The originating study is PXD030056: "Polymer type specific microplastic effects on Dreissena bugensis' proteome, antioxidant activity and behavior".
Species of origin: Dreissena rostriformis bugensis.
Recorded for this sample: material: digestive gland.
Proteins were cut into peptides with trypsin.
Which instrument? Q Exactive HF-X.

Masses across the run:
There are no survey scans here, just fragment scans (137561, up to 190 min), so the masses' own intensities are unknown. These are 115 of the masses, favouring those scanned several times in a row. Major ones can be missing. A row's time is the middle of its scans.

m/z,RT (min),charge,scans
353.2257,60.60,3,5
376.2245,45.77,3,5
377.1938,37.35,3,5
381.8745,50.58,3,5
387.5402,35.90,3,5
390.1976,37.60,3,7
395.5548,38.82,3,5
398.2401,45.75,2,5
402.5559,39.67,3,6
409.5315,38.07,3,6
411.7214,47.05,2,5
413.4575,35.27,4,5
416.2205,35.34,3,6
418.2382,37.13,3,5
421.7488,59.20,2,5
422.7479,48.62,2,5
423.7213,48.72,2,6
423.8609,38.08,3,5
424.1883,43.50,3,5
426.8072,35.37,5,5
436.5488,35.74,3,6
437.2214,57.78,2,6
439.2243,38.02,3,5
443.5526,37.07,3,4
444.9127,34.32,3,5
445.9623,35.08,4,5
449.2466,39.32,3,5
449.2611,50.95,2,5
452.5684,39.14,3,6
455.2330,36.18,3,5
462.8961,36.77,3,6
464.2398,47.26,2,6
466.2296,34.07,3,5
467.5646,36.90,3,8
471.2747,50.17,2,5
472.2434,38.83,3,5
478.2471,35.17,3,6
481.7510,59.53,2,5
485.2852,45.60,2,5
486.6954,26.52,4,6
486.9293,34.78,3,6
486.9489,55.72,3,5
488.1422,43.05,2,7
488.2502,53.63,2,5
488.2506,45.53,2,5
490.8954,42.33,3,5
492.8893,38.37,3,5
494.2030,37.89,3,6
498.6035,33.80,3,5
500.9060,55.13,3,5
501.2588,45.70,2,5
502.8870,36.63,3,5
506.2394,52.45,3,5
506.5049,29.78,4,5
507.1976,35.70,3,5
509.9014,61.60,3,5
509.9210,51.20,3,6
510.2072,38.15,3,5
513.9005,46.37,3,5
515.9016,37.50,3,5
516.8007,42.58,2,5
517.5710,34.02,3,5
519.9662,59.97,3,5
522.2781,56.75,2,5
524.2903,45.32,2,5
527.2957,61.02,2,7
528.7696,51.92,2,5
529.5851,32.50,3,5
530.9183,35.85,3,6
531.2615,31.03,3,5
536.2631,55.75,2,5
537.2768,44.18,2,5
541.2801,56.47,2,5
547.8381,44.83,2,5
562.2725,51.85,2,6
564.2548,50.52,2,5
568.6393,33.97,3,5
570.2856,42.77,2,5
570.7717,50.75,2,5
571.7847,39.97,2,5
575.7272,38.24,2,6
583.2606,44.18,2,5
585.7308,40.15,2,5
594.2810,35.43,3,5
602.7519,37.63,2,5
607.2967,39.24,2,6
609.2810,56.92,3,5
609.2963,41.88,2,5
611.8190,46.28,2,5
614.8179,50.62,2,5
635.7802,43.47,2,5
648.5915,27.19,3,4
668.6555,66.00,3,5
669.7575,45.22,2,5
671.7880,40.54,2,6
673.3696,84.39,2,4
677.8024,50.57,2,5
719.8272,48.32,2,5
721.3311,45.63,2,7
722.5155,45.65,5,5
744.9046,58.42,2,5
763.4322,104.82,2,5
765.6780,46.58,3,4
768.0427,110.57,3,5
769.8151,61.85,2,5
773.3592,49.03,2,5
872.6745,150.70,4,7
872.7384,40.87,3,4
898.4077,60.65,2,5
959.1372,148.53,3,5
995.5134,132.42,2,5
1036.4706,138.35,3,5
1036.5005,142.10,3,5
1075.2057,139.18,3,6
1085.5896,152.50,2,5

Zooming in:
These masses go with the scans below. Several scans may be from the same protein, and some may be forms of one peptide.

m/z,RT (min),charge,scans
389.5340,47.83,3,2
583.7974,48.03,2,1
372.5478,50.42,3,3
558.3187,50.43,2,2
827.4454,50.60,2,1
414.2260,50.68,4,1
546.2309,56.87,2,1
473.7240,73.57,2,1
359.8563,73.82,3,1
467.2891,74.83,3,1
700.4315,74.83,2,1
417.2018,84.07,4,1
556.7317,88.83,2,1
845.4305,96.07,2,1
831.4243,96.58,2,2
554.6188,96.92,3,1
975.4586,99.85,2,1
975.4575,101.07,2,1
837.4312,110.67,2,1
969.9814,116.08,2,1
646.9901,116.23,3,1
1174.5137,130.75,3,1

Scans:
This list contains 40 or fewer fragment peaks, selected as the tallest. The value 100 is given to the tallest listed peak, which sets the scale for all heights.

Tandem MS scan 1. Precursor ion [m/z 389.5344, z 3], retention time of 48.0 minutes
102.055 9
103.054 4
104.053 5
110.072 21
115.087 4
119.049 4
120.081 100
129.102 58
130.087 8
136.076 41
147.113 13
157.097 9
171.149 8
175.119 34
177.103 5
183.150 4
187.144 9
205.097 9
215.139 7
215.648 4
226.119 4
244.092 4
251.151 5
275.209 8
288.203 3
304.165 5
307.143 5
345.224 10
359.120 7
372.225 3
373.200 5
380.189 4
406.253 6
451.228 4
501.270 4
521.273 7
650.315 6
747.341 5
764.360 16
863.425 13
Peptide: FGVVNEDMKK (0.99)
From: SAP domain-containing protein (DPMN_149541, A0A9D4J527, Dreissena polymorpha)
Fragment assignments: [(147.113, "y1"), (275.209, "y2"), (406.253, "y3"), (521.273, "y4"), (650.315, "y5"), (764.360, "y6"), (863.425, "y7"), (205.097, "b2"), (304.165, "b3"), (129.102, "y1-H2O"), (130.087, "y1-NH3"), (747.341, "y6-NH3"), (177.103, "a2"), (157.097, "int. GV"), (244.092, "int. NE"), (359.120, "int. NED"), (102.055, "Imm-E"), (104.053, "Imm-M"), (120.081, "Imm-F")]

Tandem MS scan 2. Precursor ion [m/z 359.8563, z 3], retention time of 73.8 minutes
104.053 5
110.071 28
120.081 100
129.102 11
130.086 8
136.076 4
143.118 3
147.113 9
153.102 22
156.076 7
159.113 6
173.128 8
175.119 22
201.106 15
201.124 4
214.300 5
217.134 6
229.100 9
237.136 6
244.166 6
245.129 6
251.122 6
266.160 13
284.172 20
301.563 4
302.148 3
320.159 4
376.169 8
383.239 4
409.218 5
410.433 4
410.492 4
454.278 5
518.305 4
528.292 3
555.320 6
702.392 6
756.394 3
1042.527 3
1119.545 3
Peptide: FPMFTAVHK (0.99)
From: Glycerol-3-phosphate dehydrogenase [NAD(+)] (DPMN_078479, A0A9D4BQ97, Dreissena polymorpha)
Fragment assignments: [(147.113, "y1"), (284.172, "y2"), (383.239, "y3"), (454.278, "y4"), (555.320, "y5"), (702.392, "y6"), (245.129, "b2"), (376.169, "b3"), (129.102, "y1-H2O"), (130.086, "y1-NH3"), (266.160, "y2-H2O"), (217.134, "a2"), (201.106, "int. PM-CO"), (229.100, "int. PM"), (237.136, "int. VH"), (302.148, "int. FTA-H2O"), (320.159, "int. FTA"), (409.218, "int. TAVH"), (104.053, "Imm-M"), (110.071, "Imm-H"), (120.081, "Imm-F")]

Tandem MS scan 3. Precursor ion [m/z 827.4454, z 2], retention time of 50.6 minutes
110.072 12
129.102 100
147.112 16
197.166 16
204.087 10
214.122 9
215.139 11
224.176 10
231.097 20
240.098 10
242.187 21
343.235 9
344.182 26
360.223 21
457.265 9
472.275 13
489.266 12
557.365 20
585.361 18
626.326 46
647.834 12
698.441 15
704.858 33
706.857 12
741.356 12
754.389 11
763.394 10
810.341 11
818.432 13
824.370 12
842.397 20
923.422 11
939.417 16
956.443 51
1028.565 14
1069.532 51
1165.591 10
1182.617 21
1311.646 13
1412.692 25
Peptide: KLTEIINTDHENVK (0.99)
From: Glycerol-3-phosphate dehydrogenase [NAD(+)] (DPMN_078479, A0A9D4BQ97, Dreissena polymorpha)
Fragment assignments: [(147.112, "y1"), (360.223, "y3"), (489.266, "y4"), (626.326, "y5"), (741.356, "y6"), (842.397, "y7"), (956.443, "y8"), (1069.532, "y9"), (1182.617, "y10"), (1311.646, "y11"), (1412.692, "y12"), (706.857, "y12^2+"), (763.394, "y13^2+"), (242.187, "b2"), (343.235, "b3"), (472.275, "b4"), (585.361, "b5"), (698.441, "b6"), (457.265, "b8^2+"), (1028.565, "b9"), (647.834, "b11^2+"), (704.858, "b12^2+"), (754.389, "b13^2+"), (129.102, "y1-H2O"), (939.417, "y8-NH3"), (1165.591, "y10-NH3"), (224.176, "b2-H2O"), (557.365, "a5"), (818.432, "parent-H2O^2+"), (215.139, "int. LT"), (231.097, "int. TE"), (344.182, "int. LTE"), (110.072, "Imm-H")]

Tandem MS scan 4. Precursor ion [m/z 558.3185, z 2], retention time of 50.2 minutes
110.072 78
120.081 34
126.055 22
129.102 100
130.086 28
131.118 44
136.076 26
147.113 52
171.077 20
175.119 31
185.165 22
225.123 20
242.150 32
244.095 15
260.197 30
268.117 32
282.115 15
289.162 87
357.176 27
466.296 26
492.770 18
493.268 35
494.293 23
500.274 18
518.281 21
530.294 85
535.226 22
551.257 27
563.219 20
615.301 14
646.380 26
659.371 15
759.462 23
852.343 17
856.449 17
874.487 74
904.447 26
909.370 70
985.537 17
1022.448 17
Peptide: LQDIKEELK (0.99)
From: Prefoldin subunit 4 (DPMN_180169, A0A9D4IMW3, Dreissena polymorpha)
Fragment assignments: [(147.113, "y1"), (260.197, "y2"), (518.281, "y4"), (646.380, "y5"), (759.462, "y6"), (874.487, "y7"), (242.150, "b2"), (357.176, "b3"), (856.449, "b7"), (129.102, "y1-H2O"), (130.086, "y1-NH3"), (500.274, "y4-H2O"), (492.770, "y8-H2O^2+"), (493.268, "y8-NH3^2+"), (225.123, "b2-NH3")]

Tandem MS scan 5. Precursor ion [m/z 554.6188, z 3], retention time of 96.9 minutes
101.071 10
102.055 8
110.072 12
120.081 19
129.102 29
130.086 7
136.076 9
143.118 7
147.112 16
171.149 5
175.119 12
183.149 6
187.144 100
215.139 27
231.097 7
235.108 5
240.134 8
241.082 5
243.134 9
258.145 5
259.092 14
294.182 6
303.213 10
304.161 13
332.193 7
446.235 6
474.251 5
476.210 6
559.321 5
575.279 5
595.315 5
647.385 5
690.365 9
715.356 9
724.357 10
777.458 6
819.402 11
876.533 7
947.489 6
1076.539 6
Peptide: no peptide assigned

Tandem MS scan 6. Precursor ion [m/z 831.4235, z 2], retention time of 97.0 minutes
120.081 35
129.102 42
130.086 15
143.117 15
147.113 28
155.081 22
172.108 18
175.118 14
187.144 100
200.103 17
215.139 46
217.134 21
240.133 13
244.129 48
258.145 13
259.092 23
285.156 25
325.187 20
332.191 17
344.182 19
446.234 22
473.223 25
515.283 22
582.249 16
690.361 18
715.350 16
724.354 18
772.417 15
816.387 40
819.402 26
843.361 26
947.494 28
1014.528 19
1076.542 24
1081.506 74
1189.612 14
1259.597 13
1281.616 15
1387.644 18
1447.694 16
Peptide: unidentified

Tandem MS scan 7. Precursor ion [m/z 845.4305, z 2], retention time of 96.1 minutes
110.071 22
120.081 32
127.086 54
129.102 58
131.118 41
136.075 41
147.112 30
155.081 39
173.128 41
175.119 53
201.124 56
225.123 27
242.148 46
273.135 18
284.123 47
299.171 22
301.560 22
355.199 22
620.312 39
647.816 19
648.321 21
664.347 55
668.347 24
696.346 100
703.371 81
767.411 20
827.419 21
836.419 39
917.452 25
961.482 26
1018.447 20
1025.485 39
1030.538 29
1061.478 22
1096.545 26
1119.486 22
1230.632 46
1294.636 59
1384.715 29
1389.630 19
Peptide: LQGPPTAEEVNFM[Oxidation]LK (0.99)
From: Glycerol-3-phosphate dehydrogenase [NAD(+)] (DPMN_078479, A0A9D4BQ97, Dreissena polymorpha)
Fragment assignments: [(147.112, "y1"), (668.347, "y5"), (767.411, "y6"), (1025.485, "y8"), (1096.545, "y9"), (1294.636, "y11"), (647.816, "y11^2+"), (696.346, "y12^2+"), (242.148, "b2"), (299.171, "b3"), (129.102, "y1-H2O"), (1230.632, "y11-CH4SO"), (664.347, "y12-CH4SO^2+"), (1384.715, "y13-CH4SO"), (225.123, "b2-NH3"), (836.419, "parent-H2O^2+"), (120.081, "Imm-F"), (648.321, "y11^2+ 13C")]

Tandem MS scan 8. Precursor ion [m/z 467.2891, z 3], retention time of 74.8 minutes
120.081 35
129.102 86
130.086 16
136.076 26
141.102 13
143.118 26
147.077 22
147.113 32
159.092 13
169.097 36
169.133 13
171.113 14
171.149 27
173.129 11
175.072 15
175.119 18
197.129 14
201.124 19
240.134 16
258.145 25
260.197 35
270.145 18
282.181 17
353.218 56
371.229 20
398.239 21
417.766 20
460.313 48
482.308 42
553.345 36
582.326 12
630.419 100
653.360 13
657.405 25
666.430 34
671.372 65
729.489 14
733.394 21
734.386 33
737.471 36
Peptide: SSVKPTAVGISLIK (0.90)
From: Glycerol-3-phosphate dehydrogenase [NAD(+)] (DPMN_078479, A0A9D4BQ97, Dreissena polymorpha)
Fragment assignments: [(147.113, "y1"), (260.197, "y2"), (460.313, "y4"), (630.419, "y6"), (729.489, "y7"), (175.072, "b2"), (671.372, "b7"), (129.102, "y1-H2O"), (130.086, "y1-NH3"), (582.326, "b6-H2O"), (653.360, "b7-H2O"), (147.077, "a2"), (240.134, "int. GIS-H2O"), (258.145, "int. GIS"), (270.145, "int. PTA"), (371.229, "int. GISL"), (398.239, "int. KPTA")]

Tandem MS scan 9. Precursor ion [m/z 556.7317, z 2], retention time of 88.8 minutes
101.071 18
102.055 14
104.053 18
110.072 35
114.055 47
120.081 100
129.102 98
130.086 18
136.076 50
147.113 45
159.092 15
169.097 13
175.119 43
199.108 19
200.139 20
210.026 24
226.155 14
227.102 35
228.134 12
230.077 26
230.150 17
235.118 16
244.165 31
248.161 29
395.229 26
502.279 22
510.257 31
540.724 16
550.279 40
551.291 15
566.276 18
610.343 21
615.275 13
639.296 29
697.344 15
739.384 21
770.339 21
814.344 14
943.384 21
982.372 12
Peptide: [Acetyl]-ADNMEDFTK (0.99)
From: SAP domain-containing protein (DPMN_149541, A0A9D4J527, Dreissena polymorpha)
Fragment assignments: [(147.113, "y1"), (248.161, "y2"), (395.229, "y3"), (510.257, "y4"), (639.296, "y5"), (770.339, "y6"), (114.055, "b1"), (129.102, "y1-H2O"), (130.086, "y1-NH3"), (230.150, "y2-H2O"), (982.372, "y8-NH3"), (102.055, "Imm-E"), (104.053, "Imm-M"), (120.081, "Imm-F")]

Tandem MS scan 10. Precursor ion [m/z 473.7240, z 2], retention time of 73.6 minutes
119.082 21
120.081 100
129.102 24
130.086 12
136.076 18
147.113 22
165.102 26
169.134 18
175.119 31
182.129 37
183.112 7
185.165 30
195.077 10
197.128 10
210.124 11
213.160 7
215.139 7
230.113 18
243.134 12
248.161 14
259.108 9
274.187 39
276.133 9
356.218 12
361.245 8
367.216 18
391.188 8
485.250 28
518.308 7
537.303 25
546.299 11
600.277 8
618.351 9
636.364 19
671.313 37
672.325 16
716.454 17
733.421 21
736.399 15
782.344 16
Peptide: FQADYFR (0.95)
From: Glycerol-3-phosphate dehydrogenase [NAD(+)] (DPMN_078479, A0A9D4BQ97, Dreissena polymorpha)
Fragment assignments: [(175.119, "y1"), (485.250, "y3"), (600.277, "y4"), (671.313, "y5"), (276.133, "b2"), (782.344, "y6-NH3"), (391.188, "y6-H2O^2+"), (259.108, "b2-NH3"), (120.081, "Imm-F"), (136.076, "Imm-Y")]

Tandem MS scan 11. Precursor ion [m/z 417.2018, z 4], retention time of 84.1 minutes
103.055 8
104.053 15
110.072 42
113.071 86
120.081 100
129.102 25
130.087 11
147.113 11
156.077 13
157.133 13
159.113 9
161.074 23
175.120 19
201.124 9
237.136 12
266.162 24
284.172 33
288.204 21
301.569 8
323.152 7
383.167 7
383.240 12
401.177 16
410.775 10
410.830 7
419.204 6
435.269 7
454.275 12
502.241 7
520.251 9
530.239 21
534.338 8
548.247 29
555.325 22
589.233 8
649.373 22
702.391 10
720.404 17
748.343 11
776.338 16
Relative to scan 2, the neutral mass is about 588.23 Da heavier. Shared peaks include that scan's y1, y2, y3, y4, y5 and y6.
Peptide: GMEDRFPMFTAVHK (0.99)
From: Glycerol-3-phosphate dehydrogenase [NAD(+)] (DPMN_078479, A0A9D4BQ97, Dreissena polymorpha)
Fragment assignments: [(147.113, "y1"), (284.172, "y2"), (383.240, "y3"), (454.275, "y4"), (555.325, "y5"), (702.391, "y6"), (589.233, "b5"), (129.102, "y1-H2O"), (130.087, "y1-NH3"), (266.162, "y2-H2O"), (161.074, "a2"), (237.136, "int. VH"), (383.167, "int. EDR-H2O"), (401.177, "int. EDR"), (419.204, "int. DRF"), (548.247, "int. EDRF"), (104.053, "Imm-M"), (110.072, "Imm-H"), (120.081, "Imm-F")]

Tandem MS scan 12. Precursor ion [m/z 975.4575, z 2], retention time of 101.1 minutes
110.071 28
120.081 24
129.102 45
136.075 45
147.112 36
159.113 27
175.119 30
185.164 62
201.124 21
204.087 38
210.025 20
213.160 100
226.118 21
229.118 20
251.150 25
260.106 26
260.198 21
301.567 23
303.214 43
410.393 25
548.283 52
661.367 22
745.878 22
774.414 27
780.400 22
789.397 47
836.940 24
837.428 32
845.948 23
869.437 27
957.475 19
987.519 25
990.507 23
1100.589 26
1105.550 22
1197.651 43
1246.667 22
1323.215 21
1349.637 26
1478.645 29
Peptide: IVVC[Carbamidomethyl]EDEDTVEIC[Carbamidomethyl]GALK (0.90)
From: Glycerol-3-phosphate dehydrogenase [NAD(+)] (DPMN_078479, A0A9D4BQ97, Dreissena polymorpha)
Fragment assignments: [(147.112, "y1"), (260.198, "y2"), (548.283, "y5"), (661.367, "y6"), (1105.550, "y10"), (1349.637, "y12"), (1478.645, "y13"), (213.160, "b2"), (129.102, "y1-H2O"), (185.164, "a2")]

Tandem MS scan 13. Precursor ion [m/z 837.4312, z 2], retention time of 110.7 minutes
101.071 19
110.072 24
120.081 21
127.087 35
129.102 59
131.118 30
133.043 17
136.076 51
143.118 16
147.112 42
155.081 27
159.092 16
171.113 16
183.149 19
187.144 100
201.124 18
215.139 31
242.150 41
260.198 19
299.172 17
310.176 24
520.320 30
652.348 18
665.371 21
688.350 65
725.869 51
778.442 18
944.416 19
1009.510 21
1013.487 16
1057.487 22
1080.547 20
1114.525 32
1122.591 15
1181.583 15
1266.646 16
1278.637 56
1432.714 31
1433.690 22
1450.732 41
Compared with scan 7, this peptide measures about 16.00 Da lighter. The peaks in common include scan 7's b2, b3 and y1. Shifted by that mass, divided by the ion's charge: that scan's y5 to 652.348, y9 to 1080.547, y11 to 1278.637, y12^2+ to 688.350.
Peptide: LQGPPTAEEVNFMLK (0.99)
From: Glycerol-3-phosphate dehydrogenase [NAD(+)] (DPMN_078479, A0A9D4BQ97, Dreissena polymorpha)
Fragment assignments: [(147.112, "y1"), (260.198, "y2"), (652.348, "y5"), (1009.510, "y8"), (1080.547, "y9"), (1181.583, "y10"), (1278.637, "y11"), (688.350, "y12^2+"), (1432.714, "y13"), (242.150, "b2"), (299.172, "b3"), (665.371, "b7"), (129.102, "y1-H2O"), (101.071, "Imm-Q"), (120.081, "Imm-F")]

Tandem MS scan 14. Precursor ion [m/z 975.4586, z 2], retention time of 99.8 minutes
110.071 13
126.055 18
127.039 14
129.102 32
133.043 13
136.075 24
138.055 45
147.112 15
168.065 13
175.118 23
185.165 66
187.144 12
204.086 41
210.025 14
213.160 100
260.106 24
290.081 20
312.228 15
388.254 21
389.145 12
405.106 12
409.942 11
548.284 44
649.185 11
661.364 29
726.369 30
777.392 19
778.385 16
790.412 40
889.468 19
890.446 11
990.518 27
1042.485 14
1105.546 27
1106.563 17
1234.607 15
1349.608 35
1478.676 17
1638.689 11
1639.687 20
Same precursor as scan 12. Shared peaks include that scan's b2, y1, y5, y6, y10, y12 and y13.
Peptide: IVVC[Carbamidomethyl]EDEDTVEIC[Carbamidomethyl]GALK (0.99)
From: Glycerol-3-phosphate dehydrogenase [NAD(+)] (DPMN_078479, A0A9D4BQ97, Dreissena polymorpha)
Fragment assignments: [(147.112, "y1"), (388.254, "y4"), (548.284, "y5"), (661.364, "y6"), (790.412, "y7"), (889.468, "y8"), (990.518, "y9"), (1105.546, "y10"), (1234.607, "y11"), (1349.608, "y12"), (1478.676, "y13"), (1638.689, "y14"), (213.160, "b2"), (312.228, "b3"), (129.102, "y1-H2O"), (185.165, "a2"), (260.106, "int. VC[Carbamidomethyl]"), (290.081, "int. C[Carbamidomethyl]E"), (389.145, "int. VC[Carbamidomethyl]E"), (405.106, "int. C[Carbamidomethyl]ED"), (133.043, "Imm-C(cam)"), (1639.687, "y14 13C")]

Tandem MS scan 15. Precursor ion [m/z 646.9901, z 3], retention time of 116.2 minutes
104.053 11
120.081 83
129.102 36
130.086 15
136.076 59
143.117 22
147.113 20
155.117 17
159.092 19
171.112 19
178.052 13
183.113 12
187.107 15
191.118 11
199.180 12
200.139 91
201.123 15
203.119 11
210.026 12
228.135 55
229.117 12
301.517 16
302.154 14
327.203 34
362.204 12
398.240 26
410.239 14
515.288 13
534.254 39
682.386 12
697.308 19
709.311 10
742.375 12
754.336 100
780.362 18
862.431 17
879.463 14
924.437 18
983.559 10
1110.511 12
Peptide: NIVAVGAGFADGLGYGDNTK (0.99)
From: Glycerol-3-phosphate dehydrogenase [NAD(+)] (DPMN_078479, A0A9D4BQ97, Dreissena polymorpha)
Fragment assignments: [(147.113, "y1"), (362.204, "y3"), (534.254, "y5"), (697.308, "y6"), (754.336, "y7"), (924.437, "y9"), (1110.511, "y11"), (228.135, "b2"), (327.203, "b3"), (398.240, "b4"), (682.386, "b8"), (129.102, "y1-H2O"), (130.086, "y1-NH3"), (200.139, "a2"), (143.117, "int. VA-CO"), (171.112, "int. VA"), (120.081, "Imm-F"), (136.076, "Imm-Y")]

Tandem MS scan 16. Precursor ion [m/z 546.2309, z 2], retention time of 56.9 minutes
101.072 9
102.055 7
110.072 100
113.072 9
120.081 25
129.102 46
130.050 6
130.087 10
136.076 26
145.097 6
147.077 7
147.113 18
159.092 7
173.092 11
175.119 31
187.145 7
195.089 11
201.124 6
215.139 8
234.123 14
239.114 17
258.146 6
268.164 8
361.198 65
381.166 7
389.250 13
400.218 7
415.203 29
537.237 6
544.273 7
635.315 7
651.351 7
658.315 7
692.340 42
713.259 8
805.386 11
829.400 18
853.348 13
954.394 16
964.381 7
Peptide: HTEM[Oxidation]TDWR (0.70); else another sequence or form (0.30)
From: Uncharacterized protein (DPMN_065907, A0A9D4BRM5, Dreissena polymorpha), if the peptide is right
Fragment assignments: [(175.119, "y1"), (361.198, "y2"), (853.348, "y6"), (954.394, "y7"), (239.114, "b2"), (713.259, "b6-H2O"), (102.055, "Imm-E"), (110.072, "Imm-H"), (159.092, "Imm-W")]

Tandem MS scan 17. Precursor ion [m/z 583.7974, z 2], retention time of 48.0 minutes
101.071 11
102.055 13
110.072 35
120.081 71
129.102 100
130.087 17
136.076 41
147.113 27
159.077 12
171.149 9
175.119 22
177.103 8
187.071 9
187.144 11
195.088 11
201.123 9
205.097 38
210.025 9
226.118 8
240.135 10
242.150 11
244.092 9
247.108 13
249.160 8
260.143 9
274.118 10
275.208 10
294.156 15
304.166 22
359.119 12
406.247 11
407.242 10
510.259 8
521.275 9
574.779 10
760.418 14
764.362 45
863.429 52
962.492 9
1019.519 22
Same neutral mass as scan 1, in a different charge state and at about the same time. Shared peaks include that scan's b2, b3, y1, y2, y3, y4, y6 and y7.
Peptide: FGVVNEDMKK (0.99)
From: SAP domain-containing protein (DPMN_149541, A0A9D4J527, Dreissena polymorpha)
Fragment assignments: [(147.113, "y1"), (275.208, "y2"), (406.247, "y3"), (521.275, "y4"), (764.362, "y6"), (863.429, "y7"), (962.492, "y8"), (1019.519, "y9"), (510.259, "y9^2+"), (205.097, "b2"), (304.166, "b3"), (129.102, "y1-H2O"), (130.087, "y1-NH3"), (177.103, "a2"), (244.092, "int. NE"), (260.143, "int. MK"), (359.119, "int. NED"), (102.055, "Imm-E"), (120.081, "Imm-F")]

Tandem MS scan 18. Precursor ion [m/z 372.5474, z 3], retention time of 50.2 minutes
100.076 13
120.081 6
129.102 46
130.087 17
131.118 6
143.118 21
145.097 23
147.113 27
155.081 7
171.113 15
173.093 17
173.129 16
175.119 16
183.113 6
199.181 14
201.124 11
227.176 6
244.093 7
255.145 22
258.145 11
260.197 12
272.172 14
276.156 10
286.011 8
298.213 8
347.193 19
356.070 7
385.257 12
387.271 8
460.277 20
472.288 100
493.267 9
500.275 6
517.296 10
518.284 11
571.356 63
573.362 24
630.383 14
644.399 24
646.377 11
Same neutral mass as scan 4, in a different charge state and at about the same time. The peaks in common include that scan's y1, y2, y4 and y5.
Peptide: LQDIKEELK (0.90)
From: Prefoldin subunit 4 (DPMN_180169, A0A9D4IMW3, Dreissena polymorpha)
Fragment assignments: [(147.113, "y1"), (260.197, "y2"), (518.284, "y4"), (646.377, "y5"), (129.102, "y1-H2O"), (130.087, "y1-NH3"), (500.275, "y4-H2O"), (493.267, "y8-NH3^2+")]

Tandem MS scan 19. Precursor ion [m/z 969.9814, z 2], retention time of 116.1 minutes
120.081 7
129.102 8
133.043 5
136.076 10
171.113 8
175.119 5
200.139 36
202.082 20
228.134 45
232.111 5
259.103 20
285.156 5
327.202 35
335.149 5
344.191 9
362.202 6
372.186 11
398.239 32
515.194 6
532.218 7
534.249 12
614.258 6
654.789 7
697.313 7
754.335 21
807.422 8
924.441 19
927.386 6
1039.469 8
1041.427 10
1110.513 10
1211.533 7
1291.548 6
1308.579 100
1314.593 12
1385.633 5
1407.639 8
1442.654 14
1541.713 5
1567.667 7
Same neutral mass as scan 15, in a different charge state and at about the same time. Recurring here: scan 15's b3, b4, y3, y5, y6, y7, y9 and y11.
Peptide: NIVAVGAGFADGLGYGDNTK (0.99)
From: Glycerol-3-phosphate dehydrogenase [NAD(+)] (DPMN_078479, A0A9D4BQ97, Dreissena polymorpha)
Fragment assignments: [(362.202, "y3"), (534.249, "y5"), (697.313, "y6"), (754.335, "y7"), (924.441, "y9"), (1039.469, "y10"), (1110.513, "y11"), (1314.593, "y13"), (1385.633, "y14"), (1442.654, "y15"), (1541.713, "y16"), (228.134, "b2"), (327.202, "b3"), (398.239, "b4"), (129.102, "y1-H2O"), (344.191, "y3-H2O"), (200.139, "a2"), (171.113, "int. VA"), (285.156, "int. VGAG"), (120.081, "Imm-F"), (136.076, "Imm-Y")]

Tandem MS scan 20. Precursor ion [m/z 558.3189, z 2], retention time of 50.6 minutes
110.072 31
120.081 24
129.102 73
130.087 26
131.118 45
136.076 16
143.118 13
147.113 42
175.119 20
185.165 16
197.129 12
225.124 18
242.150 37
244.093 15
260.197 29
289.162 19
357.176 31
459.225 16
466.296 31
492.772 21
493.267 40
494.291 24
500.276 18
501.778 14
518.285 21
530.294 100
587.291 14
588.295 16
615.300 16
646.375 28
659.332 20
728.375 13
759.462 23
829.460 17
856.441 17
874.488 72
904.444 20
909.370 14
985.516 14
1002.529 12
Same precursor as scan 4 and at about the same time. Recurring here: that scan's b3, b7, y1, y2, y4, y5, y6 and y7.
Peptide: LQDIKEELK (0.99)
From: Prefoldin subunit 4 (DPMN_180169, A0A9D4IMW3, Dreissena polymorpha)
Fragment assignments: [(147.113, "y1"), (260.197, "y2"), (518.285, "y4"), (646.375, "y5"), (759.462, "y6"), (874.488, "y7"), (501.778, "y8^2+"), (242.150, "b2"), (357.176, "b3"), (856.441, "b7"), (129.102, "y1-H2O"), (130.087, "y1-NH3"), (500.276, "y4-H2O"), (985.516, "y8-NH3"), (492.772, "y8-H2O^2+"), (493.267, "y8-NH3^2+"), (225.124, "b2-NH3"), (244.093, "int. QD")]

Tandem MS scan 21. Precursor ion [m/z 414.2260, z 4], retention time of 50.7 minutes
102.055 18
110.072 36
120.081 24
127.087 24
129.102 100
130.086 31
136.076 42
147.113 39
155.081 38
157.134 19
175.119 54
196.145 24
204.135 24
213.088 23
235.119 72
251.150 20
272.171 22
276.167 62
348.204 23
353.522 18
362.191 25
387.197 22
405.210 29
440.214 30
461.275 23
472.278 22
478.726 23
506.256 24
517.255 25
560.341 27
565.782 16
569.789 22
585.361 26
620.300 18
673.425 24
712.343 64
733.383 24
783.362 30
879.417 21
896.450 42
The same neutral mass as scan 3, at another charge and at about the same time. The peaks in common include that scan's b4, b5 and y1.
Peptide: KLTEIINTDHENVK (0.90)
From: Glycerol-3-phosphate dehydrogenase [NAD(+)] (DPMN_078479, A0A9D4BQ97, Dreissena polymorpha)
Fragment assignments: [(147.113, "y1"), (478.726, "y8^2+"), (472.278, "b4"), (585.361, "b5"), (129.102, "y1-H2O"), (130.086, "y1-NH3"), (102.055, "Imm-E"), (110.072, "Imm-H")]

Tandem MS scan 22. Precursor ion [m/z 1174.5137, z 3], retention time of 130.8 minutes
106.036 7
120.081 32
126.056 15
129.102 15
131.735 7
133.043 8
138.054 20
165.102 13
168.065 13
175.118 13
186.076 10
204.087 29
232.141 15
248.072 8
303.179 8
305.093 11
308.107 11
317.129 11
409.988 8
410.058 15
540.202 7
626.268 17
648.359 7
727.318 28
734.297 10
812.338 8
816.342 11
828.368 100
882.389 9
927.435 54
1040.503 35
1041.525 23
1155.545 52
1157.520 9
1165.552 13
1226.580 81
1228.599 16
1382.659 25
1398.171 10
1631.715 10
Peptide: FC[Carbamidomethyl]EAFYHGSSQSTFLESC[Carbamidomethyl]GVADLVTTC[Carbamidomethyl]YAGR at M+1 (0.90)
From: Glycerol-3-phosphate dehydrogenase [NAD(+)] (DPMN_078479, A0A9D4BQ97, Dreissena polymorpha)
Fragment assignments: [(175.118, "y1"), (232.141, "y2"), (303.179, "y3"), (626.268, "y5"), (727.318, "y6"), (828.368, "y7"), (927.435, "y8"), (1155.545, "y10"), (1226.580, "y11"), (1382.659, "y13"), (308.107, "b2"), (816.342, "b14-H2O^2+"), (305.093, "int. SC[Carbamidomethyl]G"), (317.129, "int. C[Carbamidomethyl]GV"), (120.081, "Imm-F"), (133.043, "Imm-C(cam)")]

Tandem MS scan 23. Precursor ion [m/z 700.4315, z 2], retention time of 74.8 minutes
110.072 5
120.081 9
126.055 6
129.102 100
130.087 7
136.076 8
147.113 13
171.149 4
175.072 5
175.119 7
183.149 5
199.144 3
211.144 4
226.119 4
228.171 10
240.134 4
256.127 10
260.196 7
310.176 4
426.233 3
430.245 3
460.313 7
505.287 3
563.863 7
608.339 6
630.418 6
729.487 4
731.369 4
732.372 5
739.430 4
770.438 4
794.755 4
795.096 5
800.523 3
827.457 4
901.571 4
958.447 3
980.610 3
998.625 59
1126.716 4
Same neutral mass as scan 8, at another charge and at about the same time. Shared peaks include scan 8's b2, y1, y2, y4, y6 and y7.
Peptide: SSVKPTAVGISLIK (0.99)
From: Glycerol-3-phosphate dehydrogenase [NAD(+)] (DPMN_078479, A0A9D4BQ97, Dreissena polymorpha)
Fragment assignments: [(147.113, "y1"), (260.196, "y2"), (460.313, "y4"), (630.418, "y6"), (729.487, "y7"), (800.523, "y8"), (901.571, "y9"), (998.625, "y10"), (1126.716, "y11"), (563.863, "y11^2+"), (175.072, "b2"), (770.438, "b8"), (827.457, "b9"), (129.102, "y1-H2O"), (130.087, "y1-NH3"), (980.610, "y10-H2O"), (256.127, "b3-H2O"), (505.287, "b11-H2O^2+"), (228.171, "int. VK"), (426.233, "int. PTAVG")]

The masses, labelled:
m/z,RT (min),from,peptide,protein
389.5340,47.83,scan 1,FGVVNEDMKK,SAP domain-containing protein (A0A9D4J527)
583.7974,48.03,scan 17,FGVVNEDMKK,SAP domain-containing protein (A0A9D4J527)
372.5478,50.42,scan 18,LQDIKEELK,Prefoldin subunit 4 (A0A9D4IMW3)
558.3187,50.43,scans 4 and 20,LQDIKEELK,Prefoldin subunit 4 (A0A9D4IMW3)
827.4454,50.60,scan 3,KLTEIINTDHENVK,Glycerol-3-phosphate dehydrogenase [NAD(+)] (A0A9D4BQ97)
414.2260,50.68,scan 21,KLTEIINTDHENVK,Glycerol-3-phosphate dehydrogenase [NAD(+)] (A0A9D4BQ97)
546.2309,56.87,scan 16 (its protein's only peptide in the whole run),HTEM[Oxidation]TDWR (uncertain),"Uncharacterized protein (A0A9D4BRM5), if the peptide is right (rests on one peptide)"
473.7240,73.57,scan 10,FQADYFR,Glycerol-3-phosphate dehydrogenase [NAD(+)] (A0A9D4BQ97)
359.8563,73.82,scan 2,FPMFTAVHK,Glycerol-3-phosphate dehydrogenase [NAD(+)] (A0A9D4BQ97)
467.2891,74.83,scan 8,SSVKPTAVGISLIK,Glycerol-3-phosphate dehydrogenase [NAD(+)] (A0A9D4BQ97)
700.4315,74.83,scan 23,SSVKPTAVGISLIK,Glycerol-3-phosphate dehydrogenase [NAD(+)] (A0A9D4BQ97)
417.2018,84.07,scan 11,GMEDRFPMFTAVHK,Glycerol-3-phosphate dehydrogenase [NAD(+)] (A0A9D4BQ97)
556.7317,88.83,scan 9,[Acetyl]-ADNMEDFTK,SAP domain-containing protein (A0A9D4J527)
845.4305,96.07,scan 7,LQGPPTAEEVNFM[Oxidation]LK,Glycerol-3-phosphate dehydrogenase [NAD(+)] (A0A9D4BQ97)
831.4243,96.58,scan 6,not assigned,-
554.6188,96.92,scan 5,not assigned,-
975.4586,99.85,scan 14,IVVC[Carbamidomethyl]EDEDTVEIC[Carbamidomethyl]GALK,Glycerol-3-phosphate dehydrogenase [NAD(+)] (A0A9D4BQ97)
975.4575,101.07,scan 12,IVVC[Carbamidomethyl]EDEDTVEIC[Carbamidomethyl]GALK,Glycerol-3-phosphate dehydrogenase [NAD(+)] (A0A9D4BQ97)
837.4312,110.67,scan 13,LQGPPTAEEVNFMLK,Glycerol-3-phosphate dehydrogenase [NAD(+)] (A0A9D4BQ97)
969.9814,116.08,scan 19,NIVAVGAGFADGLGYGDNTK,Glycerol-3-phosphate dehydrogenase [NAD(+)] (A0A9D4BQ97)
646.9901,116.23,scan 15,NIVAVGAGFADGLGYGDNTK,Glycerol-3-phosphate dehydrogenase [NAD(+)] (A0A9D4BQ97)
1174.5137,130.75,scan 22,FC[Carbamidomethyl]EAFYHGSSQSTFLESC[Carbamidomethyl]GVADLVTTC[Carbamidomethyl]YAGR at M+1,Glycerol-3-phosphate dehydrogenase [NAD(+)] (A0A9D4BQ97)

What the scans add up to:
- Scans 1, 9 and 17: 2 peptides of SAP domain-containing protein (DPMN_149541, A0A9D4J527, Dreissena polymorpha). These scans cover residues 2-10 and 110-119 of its 213 residues.
- Scans 2, 3, 7, 8, 10, 11, 12, 13, 14, 15, 19, 21, 22 and 23: 9 peptides of Glycerol-3-phosphate dehydrogenase [NAD(+)] (DPMN_078479, A0A9D4BQ97, Dreissena polymorpha). These scans cover residues 50-63, 108-121, 183-226, 240-270, 298-312 and 315-328 of its 350 residues.